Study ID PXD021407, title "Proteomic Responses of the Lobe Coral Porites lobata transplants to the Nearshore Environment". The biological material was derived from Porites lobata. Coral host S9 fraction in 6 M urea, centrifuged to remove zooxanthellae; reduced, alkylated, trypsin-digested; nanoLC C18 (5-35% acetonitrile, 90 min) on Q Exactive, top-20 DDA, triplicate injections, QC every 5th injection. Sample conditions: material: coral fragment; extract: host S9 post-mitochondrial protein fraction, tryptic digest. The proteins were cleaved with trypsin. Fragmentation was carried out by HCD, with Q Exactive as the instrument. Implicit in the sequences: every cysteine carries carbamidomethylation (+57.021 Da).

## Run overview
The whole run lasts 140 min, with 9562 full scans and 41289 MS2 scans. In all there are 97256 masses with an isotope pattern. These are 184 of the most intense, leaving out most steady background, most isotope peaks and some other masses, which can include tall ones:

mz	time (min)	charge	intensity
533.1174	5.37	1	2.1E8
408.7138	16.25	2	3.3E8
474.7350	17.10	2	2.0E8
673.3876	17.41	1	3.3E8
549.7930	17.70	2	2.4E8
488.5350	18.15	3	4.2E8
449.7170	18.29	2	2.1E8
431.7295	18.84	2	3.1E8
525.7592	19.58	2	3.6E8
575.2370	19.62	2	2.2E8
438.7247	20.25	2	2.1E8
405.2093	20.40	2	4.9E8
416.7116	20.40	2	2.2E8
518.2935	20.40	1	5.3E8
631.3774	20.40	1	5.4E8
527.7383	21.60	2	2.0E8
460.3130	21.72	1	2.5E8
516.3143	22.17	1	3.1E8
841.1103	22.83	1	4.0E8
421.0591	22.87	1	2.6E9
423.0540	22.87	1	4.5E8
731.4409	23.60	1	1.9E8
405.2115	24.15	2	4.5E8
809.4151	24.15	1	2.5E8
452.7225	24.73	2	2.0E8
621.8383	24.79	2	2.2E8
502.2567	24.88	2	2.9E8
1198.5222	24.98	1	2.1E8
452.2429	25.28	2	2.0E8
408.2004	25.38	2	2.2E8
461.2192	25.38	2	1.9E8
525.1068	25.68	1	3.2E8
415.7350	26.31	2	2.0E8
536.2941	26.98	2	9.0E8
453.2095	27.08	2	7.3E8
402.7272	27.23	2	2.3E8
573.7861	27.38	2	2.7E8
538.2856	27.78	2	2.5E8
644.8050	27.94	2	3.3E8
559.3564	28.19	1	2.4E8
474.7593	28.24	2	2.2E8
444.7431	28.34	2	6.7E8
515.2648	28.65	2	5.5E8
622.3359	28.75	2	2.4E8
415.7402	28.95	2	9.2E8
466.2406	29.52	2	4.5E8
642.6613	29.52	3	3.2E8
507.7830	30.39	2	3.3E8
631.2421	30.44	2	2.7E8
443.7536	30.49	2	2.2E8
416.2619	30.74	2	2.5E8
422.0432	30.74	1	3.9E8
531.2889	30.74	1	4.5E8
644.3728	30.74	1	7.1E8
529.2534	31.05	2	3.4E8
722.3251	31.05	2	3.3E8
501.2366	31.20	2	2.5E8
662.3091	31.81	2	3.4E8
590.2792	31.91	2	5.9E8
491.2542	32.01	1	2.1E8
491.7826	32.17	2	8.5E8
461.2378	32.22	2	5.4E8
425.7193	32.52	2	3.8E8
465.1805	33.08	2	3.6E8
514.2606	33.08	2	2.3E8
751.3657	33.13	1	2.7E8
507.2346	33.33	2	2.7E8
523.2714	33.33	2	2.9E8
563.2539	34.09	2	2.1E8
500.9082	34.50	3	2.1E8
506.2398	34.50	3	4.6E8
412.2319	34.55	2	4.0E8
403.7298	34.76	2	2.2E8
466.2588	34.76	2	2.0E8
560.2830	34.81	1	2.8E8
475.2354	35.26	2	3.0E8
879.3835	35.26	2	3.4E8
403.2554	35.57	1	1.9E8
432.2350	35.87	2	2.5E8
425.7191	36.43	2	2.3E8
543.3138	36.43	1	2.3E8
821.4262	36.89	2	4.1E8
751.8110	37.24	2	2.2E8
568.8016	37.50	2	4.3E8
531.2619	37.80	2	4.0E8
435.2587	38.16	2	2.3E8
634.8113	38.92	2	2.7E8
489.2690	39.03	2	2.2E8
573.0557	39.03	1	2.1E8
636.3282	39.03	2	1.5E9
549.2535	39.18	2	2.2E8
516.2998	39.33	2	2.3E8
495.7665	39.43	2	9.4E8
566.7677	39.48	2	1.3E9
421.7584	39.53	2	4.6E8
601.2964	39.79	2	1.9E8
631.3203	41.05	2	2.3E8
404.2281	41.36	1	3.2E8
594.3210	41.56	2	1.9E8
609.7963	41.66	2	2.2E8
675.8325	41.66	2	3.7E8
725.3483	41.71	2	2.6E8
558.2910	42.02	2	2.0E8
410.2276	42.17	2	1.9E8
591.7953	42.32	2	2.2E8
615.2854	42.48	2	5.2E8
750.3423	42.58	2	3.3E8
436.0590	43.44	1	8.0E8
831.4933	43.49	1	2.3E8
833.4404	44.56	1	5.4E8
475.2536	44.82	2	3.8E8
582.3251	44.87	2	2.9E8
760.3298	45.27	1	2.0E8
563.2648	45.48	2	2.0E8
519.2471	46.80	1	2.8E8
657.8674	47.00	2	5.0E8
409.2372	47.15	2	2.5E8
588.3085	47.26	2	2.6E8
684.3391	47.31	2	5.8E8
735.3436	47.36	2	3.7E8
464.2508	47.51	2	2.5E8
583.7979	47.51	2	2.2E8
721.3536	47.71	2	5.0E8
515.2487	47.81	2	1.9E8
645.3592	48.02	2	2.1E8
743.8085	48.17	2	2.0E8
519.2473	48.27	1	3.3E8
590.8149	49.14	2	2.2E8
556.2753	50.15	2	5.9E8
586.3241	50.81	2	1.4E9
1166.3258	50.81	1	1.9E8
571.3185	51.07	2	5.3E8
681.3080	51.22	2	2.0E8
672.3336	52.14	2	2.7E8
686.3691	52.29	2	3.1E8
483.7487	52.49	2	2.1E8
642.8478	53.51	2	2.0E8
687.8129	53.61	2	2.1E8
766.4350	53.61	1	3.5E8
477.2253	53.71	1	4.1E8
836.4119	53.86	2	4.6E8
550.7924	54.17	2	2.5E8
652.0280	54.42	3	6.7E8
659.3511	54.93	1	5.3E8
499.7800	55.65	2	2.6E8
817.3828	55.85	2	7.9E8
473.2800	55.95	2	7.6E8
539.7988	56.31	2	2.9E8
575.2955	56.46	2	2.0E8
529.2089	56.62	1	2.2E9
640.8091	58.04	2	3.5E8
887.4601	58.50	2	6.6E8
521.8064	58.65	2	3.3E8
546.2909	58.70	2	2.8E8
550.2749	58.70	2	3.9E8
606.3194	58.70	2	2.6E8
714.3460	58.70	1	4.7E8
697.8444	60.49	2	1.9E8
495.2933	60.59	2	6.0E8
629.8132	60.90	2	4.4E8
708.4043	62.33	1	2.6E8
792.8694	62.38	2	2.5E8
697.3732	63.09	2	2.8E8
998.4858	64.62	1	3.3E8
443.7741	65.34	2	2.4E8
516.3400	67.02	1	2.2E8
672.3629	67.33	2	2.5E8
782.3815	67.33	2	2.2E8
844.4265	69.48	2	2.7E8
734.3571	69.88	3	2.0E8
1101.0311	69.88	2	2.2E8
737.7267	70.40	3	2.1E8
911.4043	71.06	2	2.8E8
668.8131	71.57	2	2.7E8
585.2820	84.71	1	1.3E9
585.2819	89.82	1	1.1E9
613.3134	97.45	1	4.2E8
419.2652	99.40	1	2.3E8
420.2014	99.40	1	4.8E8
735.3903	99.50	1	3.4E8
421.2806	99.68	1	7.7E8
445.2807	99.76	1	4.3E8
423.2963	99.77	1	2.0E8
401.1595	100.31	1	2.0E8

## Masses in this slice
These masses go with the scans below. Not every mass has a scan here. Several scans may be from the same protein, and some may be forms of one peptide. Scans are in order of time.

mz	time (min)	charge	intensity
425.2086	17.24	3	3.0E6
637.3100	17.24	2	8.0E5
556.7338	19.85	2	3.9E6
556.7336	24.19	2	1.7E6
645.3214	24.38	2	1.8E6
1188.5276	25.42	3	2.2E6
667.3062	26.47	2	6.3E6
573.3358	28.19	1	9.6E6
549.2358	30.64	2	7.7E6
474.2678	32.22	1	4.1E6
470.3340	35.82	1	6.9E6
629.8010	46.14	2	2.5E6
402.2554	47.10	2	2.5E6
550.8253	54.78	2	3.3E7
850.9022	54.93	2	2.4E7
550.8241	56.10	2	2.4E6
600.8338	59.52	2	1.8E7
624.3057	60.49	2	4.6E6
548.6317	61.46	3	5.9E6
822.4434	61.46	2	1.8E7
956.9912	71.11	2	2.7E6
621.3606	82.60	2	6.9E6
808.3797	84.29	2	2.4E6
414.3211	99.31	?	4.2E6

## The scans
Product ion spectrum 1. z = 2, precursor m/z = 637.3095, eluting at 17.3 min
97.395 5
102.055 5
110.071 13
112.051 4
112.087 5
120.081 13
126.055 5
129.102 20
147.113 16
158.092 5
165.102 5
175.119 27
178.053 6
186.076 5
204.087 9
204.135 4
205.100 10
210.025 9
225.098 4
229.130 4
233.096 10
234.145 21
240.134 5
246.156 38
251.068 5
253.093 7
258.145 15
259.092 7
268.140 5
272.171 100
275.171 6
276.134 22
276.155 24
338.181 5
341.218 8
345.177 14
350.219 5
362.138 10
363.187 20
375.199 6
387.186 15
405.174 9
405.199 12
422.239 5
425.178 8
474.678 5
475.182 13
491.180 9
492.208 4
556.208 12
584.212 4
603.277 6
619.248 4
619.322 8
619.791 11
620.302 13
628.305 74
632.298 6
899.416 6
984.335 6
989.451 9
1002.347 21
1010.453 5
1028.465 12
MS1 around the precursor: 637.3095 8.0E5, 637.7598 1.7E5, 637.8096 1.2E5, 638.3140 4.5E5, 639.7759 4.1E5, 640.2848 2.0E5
Fragment assignments: 175.119 (y(1) +R) | 246.156 (y(2) +A) | 375.199 (y(3) +E) | 632.298 (y(5) +QE) | 989.451 (y(8) +EVE) | 899.416 (b(7)) | 1028.465 (b(8) +E) | 158.092 (y(1)-NH3) | 229.130 (y(2)-NH3) | 268.140 (b(2)-NH3) | 1010.453 (b(8)-H2O) | 628.305 (precursor-H2O++) | 102.055 (immonium E) | 112.087 (immonium R-NH3)
ID: QREVEQEEAR (0.99)

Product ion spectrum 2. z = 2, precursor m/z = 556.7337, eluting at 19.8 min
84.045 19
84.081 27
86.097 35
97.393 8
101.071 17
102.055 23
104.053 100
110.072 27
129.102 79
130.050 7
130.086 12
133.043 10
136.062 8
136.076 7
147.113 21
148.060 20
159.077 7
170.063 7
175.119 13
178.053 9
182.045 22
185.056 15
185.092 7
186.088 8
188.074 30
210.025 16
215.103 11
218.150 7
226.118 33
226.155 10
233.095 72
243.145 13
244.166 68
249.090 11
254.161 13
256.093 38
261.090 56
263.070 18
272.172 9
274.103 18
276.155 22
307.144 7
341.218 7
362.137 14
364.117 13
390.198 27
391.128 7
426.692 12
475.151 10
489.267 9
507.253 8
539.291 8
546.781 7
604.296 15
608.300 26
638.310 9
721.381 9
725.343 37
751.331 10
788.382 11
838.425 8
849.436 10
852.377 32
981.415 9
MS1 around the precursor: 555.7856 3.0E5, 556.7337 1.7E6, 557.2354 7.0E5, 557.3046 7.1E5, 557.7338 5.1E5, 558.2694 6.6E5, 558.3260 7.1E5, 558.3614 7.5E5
Fragment assignments: 148.060 (y(1) +E) | 276.155 (y(2) +K) | 390.198 (y(3) +N) | 489.267 (y(4) +V) | 604.296 (y(5) +D) | 751.331 (y(6) +M[+15.9949]) | 852.377 (y(7) +T) | 426.692 (y(7)++) | 981.415 (y(8) +E) | 261.090 (b(2) +ME) | 362.137 (b(3) +T) | 130.050 (y(1)-H2O) | 788.382 (y(7)-CH4SO) | 233.095 (a(2)) | 364.117 (internal TM[+15.9949]D) | 84.045 (immonium E-H2O) | 84.081 (immonium K-NH3) | 102.055 (immonium E) | 104.053 (immonium M)
ID: METM[+15.9949]DVNKE (0.99)

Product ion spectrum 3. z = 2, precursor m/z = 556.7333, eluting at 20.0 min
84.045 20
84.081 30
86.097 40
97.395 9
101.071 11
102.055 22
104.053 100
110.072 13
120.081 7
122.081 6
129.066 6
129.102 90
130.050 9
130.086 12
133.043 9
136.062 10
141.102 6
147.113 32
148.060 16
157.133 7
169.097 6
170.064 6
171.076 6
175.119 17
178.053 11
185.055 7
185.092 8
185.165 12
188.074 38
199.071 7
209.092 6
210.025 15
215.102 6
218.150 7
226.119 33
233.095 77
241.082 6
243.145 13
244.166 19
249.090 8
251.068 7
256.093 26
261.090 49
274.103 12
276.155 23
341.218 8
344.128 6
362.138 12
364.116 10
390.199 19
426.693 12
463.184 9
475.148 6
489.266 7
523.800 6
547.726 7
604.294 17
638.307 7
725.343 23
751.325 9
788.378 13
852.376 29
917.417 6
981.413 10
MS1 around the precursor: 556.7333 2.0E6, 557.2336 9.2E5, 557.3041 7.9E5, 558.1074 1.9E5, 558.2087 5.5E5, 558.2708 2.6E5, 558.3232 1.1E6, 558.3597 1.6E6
The same precursor as scan 2 and at about the same time. Shared peaks include that scan's y(2), y(3), y(4), y(5), y(6), y(7), y(7)++ and y(8).
Fragment assignments: 148.060 (y(1) +E) | 276.155 (y(2) +K) | 390.199 (y(3) +N) | 489.266 (y(4) +V) | 604.294 (y(5) +D) | 751.325 (y(6) +M[+15.9949]) | 852.376 (y(7) +T) | 426.693 (y(7)++) | 981.413 (y(8) +E) | 261.090 (b(2) +ME) | 362.138 (b(3) +T) | 130.050 (y(1)-H2O) | 788.378 (y(7)-CH4SO) | 917.417 (y(8)-CH4SO) | 344.128 (b(3)-H2O) | 233.095 (a(2)) | 547.726 (precursor-H2O++) | 364.116 (internal TM[+15.9949]D) | 463.184 (internal TM[+15.9949]DV) | 84.045 (immonium E-H2O) | 84.081 (immonium K-NH3) | 102.055 (immonium E) | 104.053 (immonium M)
ID: METM[+15.9949]DVNKE (0.99)

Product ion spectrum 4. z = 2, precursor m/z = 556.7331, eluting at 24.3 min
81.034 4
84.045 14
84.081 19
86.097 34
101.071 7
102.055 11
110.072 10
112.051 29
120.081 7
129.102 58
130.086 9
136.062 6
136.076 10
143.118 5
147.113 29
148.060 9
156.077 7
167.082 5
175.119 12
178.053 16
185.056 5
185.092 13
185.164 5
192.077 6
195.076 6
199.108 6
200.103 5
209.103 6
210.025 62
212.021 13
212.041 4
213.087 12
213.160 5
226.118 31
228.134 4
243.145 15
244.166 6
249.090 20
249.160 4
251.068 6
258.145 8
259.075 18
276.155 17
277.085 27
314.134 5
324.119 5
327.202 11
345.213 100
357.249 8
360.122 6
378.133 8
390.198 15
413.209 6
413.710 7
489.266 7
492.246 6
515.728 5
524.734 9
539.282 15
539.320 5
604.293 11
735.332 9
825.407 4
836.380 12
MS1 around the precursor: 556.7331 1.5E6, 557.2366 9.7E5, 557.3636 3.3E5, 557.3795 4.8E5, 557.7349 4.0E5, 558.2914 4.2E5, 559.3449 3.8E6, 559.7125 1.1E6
Same precursor as scan 3, but 4 min later. A modification may sit on another residue here, which would move the fragments between the two sites. Recurring here: scan 3's y(1), y(2), y(3), y(4) and y(5).
Fragment assignments: 148.060 (y(1) +E) | 276.155 (y(2) +K) | 390.198 (y(3) +N) | 489.266 (y(4) +V) | 604.293 (y(5) +D) | 735.332 (y(6) +M) | 836.380 (y(7) +T) | 277.085 (b(2) +M[+15.9949]E) | 378.133 (b(3) +T) | 258.145 (y(2)-H2O) | 213.087 (b(2)-CH4SO) | 259.075 (b(2)-H2O) | 314.134 (b(3)-CH4SO) | 360.122 (b(3)-H2O) | 249.090 (a(2)) | 524.734 (precursor-CH4SO++) | 84.045 (immonium E-H2O) | 84.081 (immonium K-NH3) | 102.055 (immonium E)
ID: M[+15.9949]ETMDVNKE (0.99)

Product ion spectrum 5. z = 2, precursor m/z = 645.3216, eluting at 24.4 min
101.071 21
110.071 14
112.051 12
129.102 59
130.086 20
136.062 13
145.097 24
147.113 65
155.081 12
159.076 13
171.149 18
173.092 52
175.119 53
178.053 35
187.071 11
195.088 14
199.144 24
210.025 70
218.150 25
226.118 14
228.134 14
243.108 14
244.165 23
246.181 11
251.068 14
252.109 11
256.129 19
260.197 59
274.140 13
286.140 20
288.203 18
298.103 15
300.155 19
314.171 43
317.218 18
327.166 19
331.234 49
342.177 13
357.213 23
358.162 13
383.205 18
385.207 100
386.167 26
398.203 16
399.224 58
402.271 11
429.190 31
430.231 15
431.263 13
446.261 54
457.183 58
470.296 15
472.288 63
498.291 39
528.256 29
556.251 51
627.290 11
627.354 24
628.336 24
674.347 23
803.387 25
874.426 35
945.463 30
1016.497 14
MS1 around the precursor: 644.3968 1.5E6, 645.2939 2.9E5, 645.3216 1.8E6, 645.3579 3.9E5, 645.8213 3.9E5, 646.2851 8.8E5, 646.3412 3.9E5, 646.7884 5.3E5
Fragment assignments: 175.119 (y(1) +R) | 472.288 (y(4) +PTV) | 674.347 (y(6) +SD) | 803.387 (y(7) +E) | 874.426 (y(8) +A) | 945.463 (y(9) +A) | 1016.497 (y(10) +A) | 173.092 (b(2) +TA) | 274.140 (b(3) +T) | 155.081 (b(2)-H2O) | 256.129 (b(3)-H2O) | 327.166 (b(4)-H2O) | 398.203 (b(5)-H2O) | 145.097 (a(2))
ID: TATAAAESDPTVR (0.99)

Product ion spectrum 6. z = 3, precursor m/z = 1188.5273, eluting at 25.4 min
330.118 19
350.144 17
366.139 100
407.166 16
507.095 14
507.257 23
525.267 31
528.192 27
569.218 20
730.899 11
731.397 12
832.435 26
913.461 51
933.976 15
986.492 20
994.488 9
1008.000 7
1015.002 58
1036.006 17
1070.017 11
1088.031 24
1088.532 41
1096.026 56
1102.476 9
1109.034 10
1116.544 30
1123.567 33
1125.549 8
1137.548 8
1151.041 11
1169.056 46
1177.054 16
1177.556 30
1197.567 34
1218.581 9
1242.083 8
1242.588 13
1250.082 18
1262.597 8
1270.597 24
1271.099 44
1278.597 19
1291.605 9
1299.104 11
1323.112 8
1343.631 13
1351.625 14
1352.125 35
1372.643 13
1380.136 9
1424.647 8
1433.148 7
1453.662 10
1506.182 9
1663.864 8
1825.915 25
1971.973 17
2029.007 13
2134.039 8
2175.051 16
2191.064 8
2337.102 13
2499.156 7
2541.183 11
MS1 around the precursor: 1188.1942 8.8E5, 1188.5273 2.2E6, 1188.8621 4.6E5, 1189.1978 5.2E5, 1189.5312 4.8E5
Fragment assignments: none made
ID: no confident match

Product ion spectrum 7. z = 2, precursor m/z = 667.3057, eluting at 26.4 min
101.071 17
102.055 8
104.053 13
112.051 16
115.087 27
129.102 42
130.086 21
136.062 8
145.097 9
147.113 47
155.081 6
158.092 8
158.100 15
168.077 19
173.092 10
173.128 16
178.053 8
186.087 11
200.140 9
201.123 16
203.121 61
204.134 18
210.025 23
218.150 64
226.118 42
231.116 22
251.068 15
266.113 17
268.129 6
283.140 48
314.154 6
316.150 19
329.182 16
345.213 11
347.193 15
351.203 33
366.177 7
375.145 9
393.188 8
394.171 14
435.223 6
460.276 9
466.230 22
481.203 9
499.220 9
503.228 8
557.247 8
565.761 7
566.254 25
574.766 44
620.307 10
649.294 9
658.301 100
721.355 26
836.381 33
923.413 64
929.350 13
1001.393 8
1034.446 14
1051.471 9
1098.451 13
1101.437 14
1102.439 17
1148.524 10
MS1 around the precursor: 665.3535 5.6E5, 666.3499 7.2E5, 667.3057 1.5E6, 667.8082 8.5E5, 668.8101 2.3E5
Fragment assignments: 147.113 (y(1) +K) | 218.150 (y(2) +A) | 347.193 (y(3) +E) | 460.276 (y(4) +L) | 620.307 (y(5) +C) | 721.355 (y(6) +T) | 836.381 (y(7) +D) | 923.413 (y(8) +S) | 1051.471 (y(9) +Q) | 1148.524 (y(10) +P) | 574.766 (y(10)++) | 186.087 (b(2) +QG) | 283.140 (b(3) +P) | 129.102 (y(1)-H2O) | 130.086 (y(1)-NH3) | 200.140 (y(2)-H2O) | 201.123 (y(2)-NH3) | 329.182 (y(3)-H2O) | 1034.446 (y(9)-NH3) | 565.761 (y(10)-H2O++) | 566.254 (y(10)-NH3++) | 168.077 (b(2)-H2O) | 266.113 (b(3)-NH3) | 393.188 (b(4)-H2O) | 394.171 (b(4)-NH3) | 481.203 (b(5)-NH3) | 1098.451 (b(10)-H2O) | 101.071 (a(1)) | 158.092 (a(2)) | 658.301 (precursor-H2O++) | 155.081 (internal GP) | 226.118 (internal PQ) | 102.055 (immonium E)
ID: QGPQSDTCLEAK (0.99)

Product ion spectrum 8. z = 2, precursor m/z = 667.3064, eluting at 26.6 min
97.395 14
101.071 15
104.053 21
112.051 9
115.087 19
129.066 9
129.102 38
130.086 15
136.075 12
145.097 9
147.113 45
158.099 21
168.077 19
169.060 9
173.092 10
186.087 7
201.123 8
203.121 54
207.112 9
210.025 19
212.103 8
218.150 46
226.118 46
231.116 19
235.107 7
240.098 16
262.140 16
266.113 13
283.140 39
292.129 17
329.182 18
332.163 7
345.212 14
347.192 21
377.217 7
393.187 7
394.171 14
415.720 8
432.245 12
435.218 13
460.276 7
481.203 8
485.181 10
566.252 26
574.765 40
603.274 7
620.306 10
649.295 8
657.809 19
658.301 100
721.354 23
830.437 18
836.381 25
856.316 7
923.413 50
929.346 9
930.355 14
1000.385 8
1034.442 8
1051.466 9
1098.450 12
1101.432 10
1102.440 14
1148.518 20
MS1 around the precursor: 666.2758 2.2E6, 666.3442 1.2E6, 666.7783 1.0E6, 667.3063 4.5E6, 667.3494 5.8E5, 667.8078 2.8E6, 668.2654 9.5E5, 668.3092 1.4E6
Same precursor as scan 7 and at about the same time. Recurring here: scan 7's y(4), y(5), y(6), y(7), y(8), y(9), y(10) and y(10)++.
Fragment assignments: 147.113 (y(1) +K) | 218.150 (y(2) +A) | 347.192 (y(3) +E) | 460.276 (y(4) +L) | 620.306 (y(5) +C) | 721.354 (y(6) +T) | 836.381 (y(7) +D) | 923.413 (y(8) +S) | 1051.466 (y(9) +Q) | 1148.518 (y(10) +P) | 574.765 (y(10)++) | 603.274 (y(11)++ +G) | 186.087 (b(2) +QG) | 283.140 (b(3) +P) | 129.102 (y(1)-H2O) | 130.086 (y(1)-NH3) | 201.123 (y(2)-NH3) | 329.182 (y(3)-H2O) | 1034.442 (y(9)-NH3) | 566.252 (y(10)-NH3++) | 168.077 (b(2)-H2O) | 169.060 (b(2)-NH3) | 266.113 (b(3)-NH3) | 393.187 (b(4)-H2O) | 394.171 (b(4)-NH3) | 481.203 (b(5)-NH3) | 856.316 (b(8)-H2O) | 1098.450 (b(10)-H2O) | 101.071 (a(1)) | 658.301 (precursor-H2O++) | 226.118 (internal PQ)
ID: QGPQSDTCLEAK (0.99)

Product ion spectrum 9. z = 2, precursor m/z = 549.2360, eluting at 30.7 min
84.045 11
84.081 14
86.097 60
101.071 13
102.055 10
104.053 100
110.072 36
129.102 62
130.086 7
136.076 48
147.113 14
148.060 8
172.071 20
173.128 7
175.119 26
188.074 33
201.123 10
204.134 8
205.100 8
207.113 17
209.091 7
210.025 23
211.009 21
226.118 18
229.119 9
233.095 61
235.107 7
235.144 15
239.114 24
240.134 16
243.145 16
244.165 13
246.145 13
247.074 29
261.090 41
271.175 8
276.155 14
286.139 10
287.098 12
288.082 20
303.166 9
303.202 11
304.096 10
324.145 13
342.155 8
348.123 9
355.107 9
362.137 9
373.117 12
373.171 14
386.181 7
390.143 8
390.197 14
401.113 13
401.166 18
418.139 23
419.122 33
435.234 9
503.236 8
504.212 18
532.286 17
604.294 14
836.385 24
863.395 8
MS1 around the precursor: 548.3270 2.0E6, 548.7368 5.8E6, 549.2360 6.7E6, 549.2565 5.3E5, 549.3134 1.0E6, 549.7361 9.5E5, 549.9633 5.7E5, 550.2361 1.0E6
Fragment assignments: 148.060 (y(1) +E) | 276.155 (y(2) +K) | 390.197 (y(3) +N) | 604.294 (y(5) +DV) | 836.385 (y(7) +TM) | 261.090 (b(2) +ME) | 362.137 (b(3) +T) | 373.171 (y(3)-NH3) | 233.095 (a(2)) | 348.123 (internal TMD) | 84.045 (immonium E-H2O) | 84.081 (immonium K-NH3) | 102.055 (immonium E) | 104.053 (immonium M)
ID: METMDVNKE isolated at M+1 (0.80)

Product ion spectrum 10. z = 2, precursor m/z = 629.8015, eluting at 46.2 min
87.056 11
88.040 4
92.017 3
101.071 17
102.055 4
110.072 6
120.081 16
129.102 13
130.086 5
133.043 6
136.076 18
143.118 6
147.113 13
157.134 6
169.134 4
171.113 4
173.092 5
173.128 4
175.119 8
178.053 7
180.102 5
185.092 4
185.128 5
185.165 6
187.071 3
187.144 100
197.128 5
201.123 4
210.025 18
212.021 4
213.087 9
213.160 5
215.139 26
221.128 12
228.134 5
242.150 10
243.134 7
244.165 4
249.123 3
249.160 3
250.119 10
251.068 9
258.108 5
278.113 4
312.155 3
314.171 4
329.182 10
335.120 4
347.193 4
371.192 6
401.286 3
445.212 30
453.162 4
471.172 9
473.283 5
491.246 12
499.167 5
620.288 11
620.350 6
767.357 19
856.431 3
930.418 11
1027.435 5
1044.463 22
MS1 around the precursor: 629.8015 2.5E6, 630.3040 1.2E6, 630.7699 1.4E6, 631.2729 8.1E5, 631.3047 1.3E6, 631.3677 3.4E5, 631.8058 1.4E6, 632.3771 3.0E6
Fragment assignments: 147.113 (y(1) +K) | 347.193 (y(3) +AE) | 491.246 (y(5) +GS) | 620.288 (y(6) +E) | 767.357 (y(7) +F) | 930.418 (y(8) +Y) | 1044.463 (y(9) +N) | 215.139 (b(2) +TL) | 329.182 (b(3) +N) | 129.102 (y(1)-H2O) | 130.086 (y(1)-NH3) | 1027.435 (y(9)-NH3) | 197.128 (b(2)-H2O) | 312.155 (b(3)-NH3) | 187.144 (a(2)) | 187.071 (internal EG) | 228.134 (internal LN) | 250.119 (internal NY-CO) | 278.113 (internal NY) | 87.056 (immonium N) | 102.055 (immonium E) | 120.081 (immonium F) | 136.076 (immonium Y)
ID: TLNYFEGSAEK (0.99)

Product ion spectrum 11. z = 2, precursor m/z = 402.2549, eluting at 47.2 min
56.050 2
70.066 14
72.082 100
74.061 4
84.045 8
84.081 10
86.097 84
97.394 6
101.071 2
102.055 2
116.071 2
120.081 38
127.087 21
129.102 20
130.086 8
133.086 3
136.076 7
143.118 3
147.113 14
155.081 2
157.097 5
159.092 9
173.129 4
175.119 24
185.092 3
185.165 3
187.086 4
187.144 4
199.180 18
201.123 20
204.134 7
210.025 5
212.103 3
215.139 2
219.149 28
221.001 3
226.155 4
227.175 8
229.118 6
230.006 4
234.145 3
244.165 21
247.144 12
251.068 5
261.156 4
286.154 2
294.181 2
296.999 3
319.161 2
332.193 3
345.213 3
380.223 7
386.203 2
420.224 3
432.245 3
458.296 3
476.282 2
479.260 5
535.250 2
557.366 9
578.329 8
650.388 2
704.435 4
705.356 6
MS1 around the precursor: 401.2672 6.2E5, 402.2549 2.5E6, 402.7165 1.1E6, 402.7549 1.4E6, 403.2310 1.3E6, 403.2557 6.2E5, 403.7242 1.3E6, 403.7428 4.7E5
Fragment assignments: 147.113 (y(1) +K) | 244.165 (y(2) +P) | 345.213 (y(3) +T) | 458.296 (y(4) +L) | 557.366 (y(5) +V) | 704.435 (y(6) +F) | 247.144 (b(2) +VF) | 129.102 (y(1)-H2O) | 130.086 (y(1)-NH3) | 226.155 (y(2)-H2O) | 219.149 (a(2)) | 187.144 (internal LT-CO) | 215.139 (internal LT) | 70.066 (immonium P) | 72.082 (immonium V) | 74.061 (immonium T) | 84.081 (immonium K-NH3) | 86.097 (immonium L/I) | 120.081 (immonium F)
ID: VFVLTPK (0.99)

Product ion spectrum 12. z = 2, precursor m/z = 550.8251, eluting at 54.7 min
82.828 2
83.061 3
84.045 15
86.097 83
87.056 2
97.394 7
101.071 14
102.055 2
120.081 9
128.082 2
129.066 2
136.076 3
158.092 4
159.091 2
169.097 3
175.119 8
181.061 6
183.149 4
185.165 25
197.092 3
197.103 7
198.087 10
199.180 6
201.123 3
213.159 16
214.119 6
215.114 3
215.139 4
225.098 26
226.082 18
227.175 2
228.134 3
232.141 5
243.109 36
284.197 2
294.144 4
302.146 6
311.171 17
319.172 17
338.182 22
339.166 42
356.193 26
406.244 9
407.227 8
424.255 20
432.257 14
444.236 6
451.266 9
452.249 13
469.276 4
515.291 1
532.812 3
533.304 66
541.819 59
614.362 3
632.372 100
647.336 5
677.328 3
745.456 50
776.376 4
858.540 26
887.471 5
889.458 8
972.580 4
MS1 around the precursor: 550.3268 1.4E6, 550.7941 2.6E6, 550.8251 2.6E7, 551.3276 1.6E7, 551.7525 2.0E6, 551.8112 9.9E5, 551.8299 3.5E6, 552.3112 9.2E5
Fragment assignments: 175.119 (y(1) +R) | 432.257 (y(3) +KE) | 632.372 (y(5) +SL) | 745.456 (y(6) +L) | 858.540 (y(7) +I) | 972.580 (y(8) +N) | 243.109 (b(2) +QN) | 356.193 (b(3) +I) | 469.276 (b(4) +L) | 158.092 (y(1)-NH3) | 614.362 (y(5)-H2O) | 225.098 (b(2)-H2O) | 226.082 (b(2)-NH3) | 338.182 (b(3)-H2O) | 339.166 (b(3)-NH3) | 451.266 (b(4)-H2O) | 452.249 (b(4)-NH3) | 101.071 (a(1)) | 215.114 (a(2)) | 541.819 (precursor-H2O++) | 199.180 (internal IL-CO) | 201.123 (internal LS) | 227.175 (internal IL) | 228.134 (internal NI) | 84.045 (immonium E-H2O) | 86.097 (immonium L/I) | 87.056 (immonium N) | 102.055 (immonium E)
ID: QNILSLKER (0.99)

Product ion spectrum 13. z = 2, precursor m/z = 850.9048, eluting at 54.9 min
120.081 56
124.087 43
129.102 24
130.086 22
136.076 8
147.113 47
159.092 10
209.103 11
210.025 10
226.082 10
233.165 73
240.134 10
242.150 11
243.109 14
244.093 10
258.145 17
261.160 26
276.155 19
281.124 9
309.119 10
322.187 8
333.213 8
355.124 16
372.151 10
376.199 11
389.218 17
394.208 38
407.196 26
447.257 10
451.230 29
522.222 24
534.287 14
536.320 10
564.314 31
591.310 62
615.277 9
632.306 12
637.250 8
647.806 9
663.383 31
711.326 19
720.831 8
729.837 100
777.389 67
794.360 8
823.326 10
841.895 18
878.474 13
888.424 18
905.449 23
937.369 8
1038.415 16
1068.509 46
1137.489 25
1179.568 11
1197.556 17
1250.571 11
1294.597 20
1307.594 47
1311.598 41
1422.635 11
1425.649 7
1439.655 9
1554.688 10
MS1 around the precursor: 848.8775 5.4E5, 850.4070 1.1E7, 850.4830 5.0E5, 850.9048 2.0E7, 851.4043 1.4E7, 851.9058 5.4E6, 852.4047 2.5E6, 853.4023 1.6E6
Fragment assignments: 147.113 (y(1) +K) | 333.213 (y(3) +SV) | 447.257 (y(4) +N) | 534.287 (y(5) +S) | 591.310 (y(6) +G) | 777.389 (y(7) +W) | 905.449 (y(8) +Q) | 1068.509 (y(9) +Y) | 1197.556 (y(10) +E) | 1311.598 (y(11) +N) | 1439.655 (y(12) +Q) | 261.160 (b(2) +FL) | 389.218 (b(3) +Q) | 632.306 (b(5) +NE) | 129.102 (y(1)-H2O) | 130.086 (y(1)-NH3) | 888.424 (y(8)-NH3) | 1422.635 (y(12)-NH3) | 711.326 (y(12)-H2O++) | 615.277 (b(5)-NH3) | 233.165 (a(2)) | 841.895 (precursor-NH3++) | 226.082 (internal NE-H2O) | 242.150 (internal LQ) | 243.109 (internal QN) | 244.093 (internal NE) | 372.151 (internal QNE) | 120.081 (immonium F) | 136.076 (immonium Y) | 159.092 (immonium W)
ID: FLQNEYQWGSNSVK isolated at M+1 (0.90)

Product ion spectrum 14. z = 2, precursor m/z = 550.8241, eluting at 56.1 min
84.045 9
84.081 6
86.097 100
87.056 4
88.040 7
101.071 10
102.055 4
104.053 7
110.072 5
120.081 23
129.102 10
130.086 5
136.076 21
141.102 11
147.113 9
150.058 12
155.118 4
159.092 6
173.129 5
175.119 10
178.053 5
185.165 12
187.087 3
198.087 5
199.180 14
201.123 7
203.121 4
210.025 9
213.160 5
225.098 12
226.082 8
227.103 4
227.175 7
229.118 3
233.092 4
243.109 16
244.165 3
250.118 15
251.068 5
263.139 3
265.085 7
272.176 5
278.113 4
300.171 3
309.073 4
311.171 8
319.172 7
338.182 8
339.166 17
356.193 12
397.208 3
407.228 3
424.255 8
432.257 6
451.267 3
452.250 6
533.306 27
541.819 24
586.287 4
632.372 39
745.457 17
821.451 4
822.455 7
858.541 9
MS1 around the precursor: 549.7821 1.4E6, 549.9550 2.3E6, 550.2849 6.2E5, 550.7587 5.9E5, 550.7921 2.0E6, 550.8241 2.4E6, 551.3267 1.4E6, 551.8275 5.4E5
The same precursor as scan 12. The peaks in common include that scan's b(2), b(3), y(1), y(3), y(5), y(6) and y(7).
Fragment assignments: 175.119 (y(1) +R) | 432.257 (y(3) +KE) | 632.372 (y(5) +SL) | 745.457 (y(6) +L) | 858.541 (y(7) +I) | 243.109 (b(2) +QN) | 356.193 (b(3) +I) | 225.098 (b(2)-H2O) | 226.082 (b(2)-NH3) | 338.182 (b(3)-H2O) | 339.166 (b(3)-NH3) | 451.267 (b(4)-H2O) | 452.250 (b(4)-NH3) | 101.071 (a(1)) | 541.819 (precursor-H2O++) | 173.129 (internal LS-CO) | 199.180 (internal IL-CO) | 201.123 (internal LS) | 227.175 (internal IL) | 84.045 (immonium E-H2O) | 84.081 (immonium K-NH3) | 86.097 (immonium L/I) | 87.056 (immonium N) | 102.055 (immonium E)
ID: QNILSLKER (0.98)

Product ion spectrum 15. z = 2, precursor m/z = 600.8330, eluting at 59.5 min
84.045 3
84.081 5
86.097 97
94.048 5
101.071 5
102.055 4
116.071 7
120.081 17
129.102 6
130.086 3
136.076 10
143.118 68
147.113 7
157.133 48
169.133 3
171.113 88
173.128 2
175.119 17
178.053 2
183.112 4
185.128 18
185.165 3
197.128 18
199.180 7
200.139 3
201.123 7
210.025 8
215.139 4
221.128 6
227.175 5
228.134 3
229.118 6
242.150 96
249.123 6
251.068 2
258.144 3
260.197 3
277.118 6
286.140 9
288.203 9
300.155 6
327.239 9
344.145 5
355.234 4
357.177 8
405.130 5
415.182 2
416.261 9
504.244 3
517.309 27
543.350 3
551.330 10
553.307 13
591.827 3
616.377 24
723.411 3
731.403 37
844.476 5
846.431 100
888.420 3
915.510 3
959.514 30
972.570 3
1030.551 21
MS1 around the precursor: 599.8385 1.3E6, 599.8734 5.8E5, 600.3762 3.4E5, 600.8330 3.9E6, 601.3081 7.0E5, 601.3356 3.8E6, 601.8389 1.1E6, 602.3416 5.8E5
Fragment assignments: 175.119 (y(1) +R) | 288.203 (y(2) +L) | 416.261 (y(3) +Q) | 517.309 (y(4) +T) | 616.377 (y(5) +V) | 731.403 (y(6) +D) | 846.431 (y(7) +D) | 959.514 (y(8) +I) | 1030.551 (y(9) +A) | 171.113 (b(2) +GL) | 242.150 (b(3) +A) | 355.234 (b(4) +I) | 143.118 (a(2)) | 327.239 (a(4)) | 591.827 (precursor-H2O++) | 157.133 (internal LA-CO) | 173.128 (internal VT-CO) | 183.112 (internal VT-H2O) | 185.128 (internal LA) | 201.123 (internal VT) | 229.118 (internal ID) | 300.155 (internal AID) | 344.145 (internal IDD) | 415.182 (internal AIDD) | 84.045 (immonium Q-NH3) | 86.097 (immonium L/I) | 101.071 (immonium Q)
ID: GLAIDDVTQLR (0.99)

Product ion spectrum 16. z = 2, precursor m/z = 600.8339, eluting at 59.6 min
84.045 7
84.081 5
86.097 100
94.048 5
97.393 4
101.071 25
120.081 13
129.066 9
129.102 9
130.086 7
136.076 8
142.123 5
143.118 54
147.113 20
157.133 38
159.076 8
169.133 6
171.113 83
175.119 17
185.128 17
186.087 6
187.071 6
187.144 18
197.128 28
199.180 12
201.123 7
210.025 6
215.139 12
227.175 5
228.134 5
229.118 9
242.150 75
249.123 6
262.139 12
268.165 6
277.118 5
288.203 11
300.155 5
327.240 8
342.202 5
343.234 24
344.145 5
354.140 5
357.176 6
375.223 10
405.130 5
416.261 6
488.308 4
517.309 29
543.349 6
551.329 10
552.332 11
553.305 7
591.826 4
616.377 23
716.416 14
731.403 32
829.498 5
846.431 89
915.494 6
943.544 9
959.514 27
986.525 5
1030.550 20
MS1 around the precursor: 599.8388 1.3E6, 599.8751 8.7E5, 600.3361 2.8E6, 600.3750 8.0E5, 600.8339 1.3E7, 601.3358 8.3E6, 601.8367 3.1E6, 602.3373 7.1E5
Same precursor as scan 15 and at about the same time. Shared peaks include that scan's y(2), y(3), y(4), y(5), y(6), y(7), y(8) and y(9).
Fragment assignments: 175.119 (y(1) +R) | 288.203 (y(2) +L) | 416.261 (y(3) +Q) | 517.309 (y(4) +T) | 616.377 (y(5) +V) | 731.403 (y(6) +D) | 846.431 (y(7) +D) | 959.514 (y(8) +I) | 1030.550 (y(9) +A) | 171.113 (b(2) +GL) | 242.150 (b(3) +A) | 143.118 (a(2)) | 591.826 (precursor-H2O++) | 157.133 (internal LA-CO) | 185.128 (internal LA) | 201.123 (internal VT) | 229.118 (internal ID) | 300.155 (internal AID) | 344.145 (internal IDD) | 84.045 (immonium Q-NH3) | 86.097 (immonium L/I) | 101.071 (immonium Q)
ID: GLAIDDVTQLR (0.99)

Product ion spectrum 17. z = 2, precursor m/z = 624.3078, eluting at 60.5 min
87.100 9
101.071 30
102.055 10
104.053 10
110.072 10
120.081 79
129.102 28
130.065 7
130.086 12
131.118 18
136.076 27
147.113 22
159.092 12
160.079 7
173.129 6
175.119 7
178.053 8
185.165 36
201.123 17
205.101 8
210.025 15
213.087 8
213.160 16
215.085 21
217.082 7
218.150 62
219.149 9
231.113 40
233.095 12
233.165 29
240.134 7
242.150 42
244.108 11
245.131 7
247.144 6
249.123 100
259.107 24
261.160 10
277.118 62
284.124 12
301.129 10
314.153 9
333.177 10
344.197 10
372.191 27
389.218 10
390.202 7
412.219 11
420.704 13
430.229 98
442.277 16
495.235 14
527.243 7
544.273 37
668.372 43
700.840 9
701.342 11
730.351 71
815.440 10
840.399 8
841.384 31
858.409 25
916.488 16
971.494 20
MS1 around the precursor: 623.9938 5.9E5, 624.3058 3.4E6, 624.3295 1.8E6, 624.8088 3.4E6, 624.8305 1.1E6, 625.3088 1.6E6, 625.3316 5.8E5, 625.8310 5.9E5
Fragment assignments: 147.113 (y(1) +K) | 218.150 (y(2) +A) | 333.177 (y(3) +D) | 430.229 (y(4) +P) | 544.273 (y(5) +N) | 730.351 (y(6) +W) | 858.409 (y(7) +Q) | 971.494 (y(8) +L) | 277.118 (b(2) +EF) | 390.202 (b(3) +L) | 129.102 (y(1)-H2O) | 130.086 (y(1)-NH3) | 201.123 (y(2)-NH3) | 412.219 (y(4)-H2O) | 527.243 (y(5)-NH3) | 840.399 (y(7)-H2O) | 841.384 (y(7)-NH3) | 420.704 (y(7)-H2O++) | 259.107 (b(2)-H2O) | 372.191 (b(3)-H2O) | 102.055 (a(1)) | 249.123 (a(2)) | 213.087 (internal PD) | 233.165 (internal FL-CO) | 242.150 (internal LQ) | 261.160 (internal FL) | 284.124 (internal PDA) | 301.129 (internal WN) | 389.218 (internal FLQ) | 101.071 (immonium Q) | 120.081 (immonium F) | 159.092 (immonium W)
ID: EFLQWNPDAK (0.99)

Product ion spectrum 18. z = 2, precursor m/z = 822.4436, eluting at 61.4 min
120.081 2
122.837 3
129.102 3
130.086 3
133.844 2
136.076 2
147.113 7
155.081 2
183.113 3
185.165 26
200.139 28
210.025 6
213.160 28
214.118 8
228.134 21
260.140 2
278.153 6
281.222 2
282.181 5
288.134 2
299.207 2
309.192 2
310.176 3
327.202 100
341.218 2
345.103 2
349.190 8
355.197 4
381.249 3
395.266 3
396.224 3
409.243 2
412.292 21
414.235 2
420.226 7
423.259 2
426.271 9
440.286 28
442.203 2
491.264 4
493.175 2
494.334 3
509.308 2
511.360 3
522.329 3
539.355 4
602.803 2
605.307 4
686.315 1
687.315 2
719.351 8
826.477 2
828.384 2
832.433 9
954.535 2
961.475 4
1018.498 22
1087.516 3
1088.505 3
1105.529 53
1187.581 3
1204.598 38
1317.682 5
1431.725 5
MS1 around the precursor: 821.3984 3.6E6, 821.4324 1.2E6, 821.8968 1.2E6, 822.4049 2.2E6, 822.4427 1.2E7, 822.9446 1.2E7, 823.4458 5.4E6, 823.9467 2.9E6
Fragment assignments: 147.113 (y(1) +K) | 278.153 (y(2) +M) | 349.190 (y(3) +A) | 420.226 (y(4) +A) | 491.264 (y(5) +A) | 605.307 (y(6) +N) | 719.351 (y(7) +N) | 832.433 (y(8) +L) | 961.475 (y(9) +E) | 1018.498 (y(10) +G) | 1105.529 (y(11) +S) | 1204.598 (y(12) +V) | 602.803 (y(12)++) | 1317.682 (y(13) +I) | 1431.725 (y(14) +N) | 213.160 (b(2) +IV) | 327.202 (b(3) +N) | 440.286 (b(4) +I) | 539.355 (b(5) +V) | 129.102 (y(1)-H2O) | 130.086 (y(1)-NH3) | 260.140 (y(2)-H2O) | 1087.516 (y(11)-H2O) | 1088.505 (y(11)-NH3) | 1187.581 (y(12)-NH3) | 309.192 (b(3)-H2O) | 310.176 (b(3)-NH3) | 423.259 (b(4)-NH3) | 522.329 (b(5)-NH3) | 185.165 (a(2)) | 299.207 (a(3)) | 412.292 (a(4)) | 511.360 (a(5)) | 200.139 (internal NI-CO) | 214.118 (internal VN) | 228.134 (internal NI) | 414.235 (internal NIVS) | 426.271 (internal VNIV)
ID: IVNIVSGELNNAAAMK (0.99)

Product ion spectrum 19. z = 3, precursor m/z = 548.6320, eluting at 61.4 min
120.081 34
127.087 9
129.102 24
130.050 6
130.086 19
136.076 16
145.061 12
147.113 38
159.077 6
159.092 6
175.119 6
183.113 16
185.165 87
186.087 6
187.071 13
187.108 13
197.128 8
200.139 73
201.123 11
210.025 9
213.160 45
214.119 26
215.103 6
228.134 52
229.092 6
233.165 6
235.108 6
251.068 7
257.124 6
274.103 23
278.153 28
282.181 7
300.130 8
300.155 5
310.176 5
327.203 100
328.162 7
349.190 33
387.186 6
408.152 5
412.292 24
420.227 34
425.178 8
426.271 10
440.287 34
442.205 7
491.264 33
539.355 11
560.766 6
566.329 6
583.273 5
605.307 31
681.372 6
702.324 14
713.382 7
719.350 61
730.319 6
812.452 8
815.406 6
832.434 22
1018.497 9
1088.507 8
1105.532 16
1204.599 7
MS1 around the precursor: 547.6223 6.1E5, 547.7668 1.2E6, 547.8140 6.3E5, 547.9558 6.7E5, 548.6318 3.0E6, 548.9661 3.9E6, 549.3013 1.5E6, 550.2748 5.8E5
Same neutral mass as scan 18, at another charge and at about the same time. The peaks in common include scan 18's y(4), y(5), y(6), y(7), y(8), y(10), y(11) and y(12).
Fragment assignments: 147.113 (y(1) +K) | 278.153 (y(2) +M) | 349.190 (y(3) +A) | 420.227 (y(4) +A) | 491.264 (y(5) +A) | 605.307 (y(6) +N) | 719.350 (y(7) +N) | 832.434 (y(8) +L) | 1018.497 (y(10) +GE) | 1105.532 (y(11) +S) | 1204.599 (y(12) +V) | 213.160 (b(2) +IV) | 327.203 (b(3) +N) | 440.287 (b(4) +I) | 539.355 (b(5) +V) | 812.452 (b(8) +SGE) | 129.102 (y(1)-H2O) | 130.086 (y(1)-NH3) | 702.324 (y(7)-NH3) | 815.406 (y(8)-NH3) | 1088.507 (y(11)-NH3) | 310.176 (b(3)-NH3) | 185.165 (a(2)) | 412.292 (a(4)) | 145.061 (internal SG) | 159.077 (internal GE-CO) | 186.087 (internal NA) | 187.071 (internal GE) | 187.108 (internal VS) | 200.139 (internal NI-CO) | 214.119 (internal VN) | 228.134 (internal NI) | 229.092 (internal NN) | 257.124 (internal NAA) | 274.103 (internal SGE) | 300.130 (internal NNA) | 300.155 (internal GEL) | 328.162 (internal NAAA) | 387.186 (internal SGEL) | 426.271 (internal VNIV)
ID: IVNIVSGELNNAAAMK (0.99)

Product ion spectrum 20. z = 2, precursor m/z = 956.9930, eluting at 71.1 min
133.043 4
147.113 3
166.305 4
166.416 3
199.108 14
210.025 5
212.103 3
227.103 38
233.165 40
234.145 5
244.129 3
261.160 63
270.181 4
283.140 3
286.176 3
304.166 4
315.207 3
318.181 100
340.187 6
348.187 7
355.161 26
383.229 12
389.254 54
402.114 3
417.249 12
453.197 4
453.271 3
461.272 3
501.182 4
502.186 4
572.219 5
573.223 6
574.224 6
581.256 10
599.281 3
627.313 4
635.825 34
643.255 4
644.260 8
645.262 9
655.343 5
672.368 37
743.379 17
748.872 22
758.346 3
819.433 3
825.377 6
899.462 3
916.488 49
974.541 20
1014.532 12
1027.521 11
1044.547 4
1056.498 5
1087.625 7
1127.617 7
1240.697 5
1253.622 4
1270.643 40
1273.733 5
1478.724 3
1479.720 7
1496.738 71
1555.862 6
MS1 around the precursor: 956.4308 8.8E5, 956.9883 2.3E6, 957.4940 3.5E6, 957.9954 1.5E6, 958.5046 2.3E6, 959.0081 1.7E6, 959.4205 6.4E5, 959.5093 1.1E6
Fragment assignments: 147.113 (y(1) +K) | 234.145 (y(2) +S) | 348.187 (y(3) +N) | 461.272 (y(4) +L) | 672.368 (y(6) +PN) | 819.433 (y(7) +F) | 916.488 (y(8) +P) | 1044.547 (y(9) +Q) | 1270.643 (y(11) +PE) | 635.825 (y(11)++) | 1496.738 (y(13) +PE) | 748.872 (y(13)++) | 261.160 (b(2) +FL) | 318.181 (b(3) +G) | 417.249 (b(4) +V) | 655.343 (y(6)-NH3) | 899.462 (y(8)-NH3) | 1027.521 (y(9)-NH3) | 1253.622 (y(11)-NH3) | 627.313 (y(11)-NH3++) | 1478.724 (y(13)-H2O) | 1479.720 (y(13)-NH3) | 233.165 (a(2)) | 389.254 (a(4)) | 199.108 (internal PE-CO) | 212.103 (internal PN) | 227.103 (internal PE) | 270.181 (internal LGV) | 355.161 (internal PEQ) | 453.197 (internal PEPE) | 581.256 (internal PEPEQ) | 599.281 (internal PEQPF)
ID: FLGVPEPEQPFPNLNSK (0.99)

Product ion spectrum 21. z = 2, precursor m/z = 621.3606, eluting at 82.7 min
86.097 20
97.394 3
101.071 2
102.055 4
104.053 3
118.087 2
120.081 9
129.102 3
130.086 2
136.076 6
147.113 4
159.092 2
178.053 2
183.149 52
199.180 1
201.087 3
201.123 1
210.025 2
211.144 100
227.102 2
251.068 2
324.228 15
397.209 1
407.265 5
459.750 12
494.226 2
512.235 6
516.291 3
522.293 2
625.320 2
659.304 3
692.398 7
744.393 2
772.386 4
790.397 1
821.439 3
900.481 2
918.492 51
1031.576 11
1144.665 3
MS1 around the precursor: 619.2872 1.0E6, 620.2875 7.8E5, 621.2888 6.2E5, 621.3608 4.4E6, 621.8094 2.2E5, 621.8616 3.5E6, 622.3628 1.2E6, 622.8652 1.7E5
Fragment assignments: 147.113 (y(1) +K) | 407.265 (y(3) +FL) | 522.293 (y(4) +D) | 692.398 (y(6) +GL) | 821.439 (y(7) +E) | 918.492 (y(8) +P) | 459.750 (y(8)++) | 1031.576 (y(9) +L) | 516.291 (y(9)++) | 1144.665 (y(10) +L) | 211.144 (b(2) +PL) | 324.228 (b(3) +L) | 129.102 (y(1)-H2O) | 130.086 (y(1)-NH3) | 900.481 (y(8)-H2O) | 183.149 (a(2)) | 227.102 (internal PE) | 397.209 (internal LPEG) | 512.235 (internal PEGLD) | 659.304 (internal PEGLDF) | 86.097 (immonium L/I) | 102.055 (immonium E) | 120.081 (immonium F)
ID: PLLPEGLDFLK (0.99)

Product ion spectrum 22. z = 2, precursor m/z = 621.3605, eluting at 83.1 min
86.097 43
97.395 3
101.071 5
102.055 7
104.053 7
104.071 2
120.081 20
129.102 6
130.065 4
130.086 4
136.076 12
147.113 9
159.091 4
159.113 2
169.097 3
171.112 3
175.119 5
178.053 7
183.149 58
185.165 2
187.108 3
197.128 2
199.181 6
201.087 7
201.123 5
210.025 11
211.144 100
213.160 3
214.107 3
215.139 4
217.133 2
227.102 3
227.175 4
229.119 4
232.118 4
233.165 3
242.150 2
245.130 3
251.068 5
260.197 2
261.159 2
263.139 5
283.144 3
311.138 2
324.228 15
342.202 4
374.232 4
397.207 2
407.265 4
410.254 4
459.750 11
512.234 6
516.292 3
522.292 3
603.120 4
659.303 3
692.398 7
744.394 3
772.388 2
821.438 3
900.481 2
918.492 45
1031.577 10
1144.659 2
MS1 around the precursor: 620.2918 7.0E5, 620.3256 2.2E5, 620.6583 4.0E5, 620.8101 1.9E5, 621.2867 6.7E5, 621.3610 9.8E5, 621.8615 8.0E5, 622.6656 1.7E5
Same precursor as scan 21 and at about the same time. The peaks in common include scan 21's y(4), y(6), y(7), y(8), y(8)++, y(9), y(9)++ and y(10).
Fragment assignments: 147.113 (y(1) +K) | 260.197 (y(2) +L) | 407.265 (y(3) +F) | 522.292 (y(4) +D) | 692.398 (y(6) +GL) | 821.438 (y(7) +E) | 918.492 (y(8) +P) | 459.750 (y(8)++) | 1031.577 (y(9) +L) | 516.292 (y(9)++) | 1144.659 (y(10) +L) | 211.144 (b(2) +PL) | 324.228 (b(3) +L) | 129.102 (y(1)-H2O) | 130.086 (y(1)-NH3) | 900.481 (y(8)-H2O) | 183.149 (a(2)) | 171.112 (internal GL) | 199.181 (internal LL-CO) | 201.123 (internal LD-CO) | 227.102 (internal PE) | 227.175 (internal LL) | 229.119 (internal LD) | 233.165 (internal FL-CO) | 261.159 (internal FL) | 397.207 (internal LPEG) | 512.234 (internal PEGLD) | 659.303 (internal PEGLDF) | 86.097 (immonium L/I) | 102.055 (immonium E) | 120.081 (immonium F)
ID: PLLPEGLDFLK (0.99)

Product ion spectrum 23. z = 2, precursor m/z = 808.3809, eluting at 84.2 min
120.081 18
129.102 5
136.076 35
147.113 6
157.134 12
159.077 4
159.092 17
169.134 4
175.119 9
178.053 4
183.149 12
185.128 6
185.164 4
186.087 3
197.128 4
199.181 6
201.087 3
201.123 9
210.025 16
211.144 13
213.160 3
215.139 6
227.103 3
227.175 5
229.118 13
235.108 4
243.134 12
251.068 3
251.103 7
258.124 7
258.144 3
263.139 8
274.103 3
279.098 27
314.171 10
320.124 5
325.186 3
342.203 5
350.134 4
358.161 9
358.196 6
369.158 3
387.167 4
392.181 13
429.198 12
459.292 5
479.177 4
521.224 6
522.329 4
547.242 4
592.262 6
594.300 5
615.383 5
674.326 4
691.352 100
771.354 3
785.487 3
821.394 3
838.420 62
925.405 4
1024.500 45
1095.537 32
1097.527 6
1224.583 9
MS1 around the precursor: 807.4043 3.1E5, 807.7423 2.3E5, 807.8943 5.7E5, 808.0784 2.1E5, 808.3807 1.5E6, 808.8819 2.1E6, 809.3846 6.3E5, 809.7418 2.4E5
Fragment assignments: 175.119 (y(1) +R) | 594.300 (y(6)) | 691.352 (y(7) +P) | 838.420 (y(8) +F) | 1024.500 (y(9) +W) | 1095.537 (y(10) +A) | 1224.583 (y(11) +E) | 279.098 (b(2) +YD) | 392.181 (b(3) +L) | 521.224 (b(4) +E) | 592.262 (b(5) +A) | 925.405 (b(7) +WF) | 674.326 (y(7)-NH3) | 821.394 (y(8)-NH3) | 251.103 (a(2)) | 201.087 (internal EA) | 201.123 (internal DL-CO) | 215.139 (internal LE-CO) | 229.118 (internal DL) | 243.134 (internal LE) | 258.124 (internal AW) | 314.171 (internal LEA) | 358.161 (internal DLE) | 369.158 (internal EAW-H2O) | 387.167 (internal EAW) | 429.198 (internal DLEA) | 120.081 (immonium F) | 136.076 (immonium Y) | 159.092 (immonium W)
ID: YDLEAWFPGSGAFR (0.99)

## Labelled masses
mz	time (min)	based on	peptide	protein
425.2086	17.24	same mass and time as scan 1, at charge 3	QREVEQEEAR	G domain-containing protein (A0ABN8QH32)
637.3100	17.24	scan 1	QREVEQEEAR	G domain-containing protein (A0ABN8QH32)
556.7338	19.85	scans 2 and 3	METM[+15.9949]DVNKE	serine--tRNA ligase (A0ABN8PTH4)
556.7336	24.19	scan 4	M[+15.9949]ETMDVNKE	serine--tRNA ligase (A0ABN8PTH4)
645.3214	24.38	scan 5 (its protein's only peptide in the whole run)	TATAAAESDPTVR	DnaJ homolog subfamily C member 2 (A0ABN8PHD2) (rests on one peptide)
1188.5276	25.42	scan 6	unassigned	-
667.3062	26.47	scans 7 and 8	QGPQSDTCLEAK	serine--tRNA ligase (A0ABN8PTH4)
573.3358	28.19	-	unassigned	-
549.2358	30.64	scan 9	METMDVNKE isolated at M+1 (uncertain)	serine--tRNA ligase (A0ABN8PTH4), if the peptide is right
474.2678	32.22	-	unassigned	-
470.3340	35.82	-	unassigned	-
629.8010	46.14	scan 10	TLNYFEGSAEK	Tyrosine-protein kinase (A0ABN8NYV5)
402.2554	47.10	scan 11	VFVLTPK	Tyrosine-protein kinase (A0ABN8NYV5)
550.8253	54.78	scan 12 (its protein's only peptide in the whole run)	QNILSLKER	Uncharacterized protein (A0ABN8RB26) (rests on one peptide)
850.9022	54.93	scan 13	FLQNEYQWGSNSVK isolated at M+1	G domain-containing protein (A0ABN8QH32)
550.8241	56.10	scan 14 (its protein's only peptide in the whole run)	QNILSLKER	Uncharacterized protein (A0ABN8RB26) (rests on one peptide)
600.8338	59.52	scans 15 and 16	GLAIDDVTQLR	G domain-containing protein (A0ABN8QH32)
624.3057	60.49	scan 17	EFLQWNPDAK	Sulfotransferase (A0ABN8MNQ3)
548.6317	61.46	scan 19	IVNIVSGELNNAAAMK	serine--tRNA ligase (A0ABN8PTH4)
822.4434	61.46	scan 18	IVNIVSGELNNAAAMK	serine--tRNA ligase (A0ABN8PTH4)
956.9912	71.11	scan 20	FLGVPEPEQPFPNLNSK	Sulfotransferase (A0ABN8MNQ3)
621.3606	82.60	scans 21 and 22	PLLPEGLDFLK	serine--tRNA ligase (A0ABN8PTH4)
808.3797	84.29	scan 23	YDLEAWFPGSGAFR	serine--tRNA ligase (A0ABN8PTH4)
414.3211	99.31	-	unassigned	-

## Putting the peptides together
- Scans 1, 13, 15 and 16: 3 peptides of G domain-containing protein (PLOB_00006054, A0ABN8QH32). These scans cover residues 67-76, 114-124 and 383-396 of its 443 residues.
- Scans 2, 3, 4, 7, 8, 18, 19, 21, 22 and 23: 5 peptides of serine--tRNA ligase (PLOB_00046572, A0ABN8PTH4). These scans cover residues 388-417, 485-495 and 519-539 of its 539 residues. Scan 9 may belong here too.
- Scans 10 and 11: 2 peptides of Tyrosine-protein kinase (PLOB_00032918, A0ABN8NYV5). These scans cover residues 36-53 of its 638 residues.
- Scans 17 and 20: 2 peptides of Sulfotransferase (PLOB_00000020, A0ABN8MNQ3). These scans cover residues 110-119 and 211-227 of its 243 residues.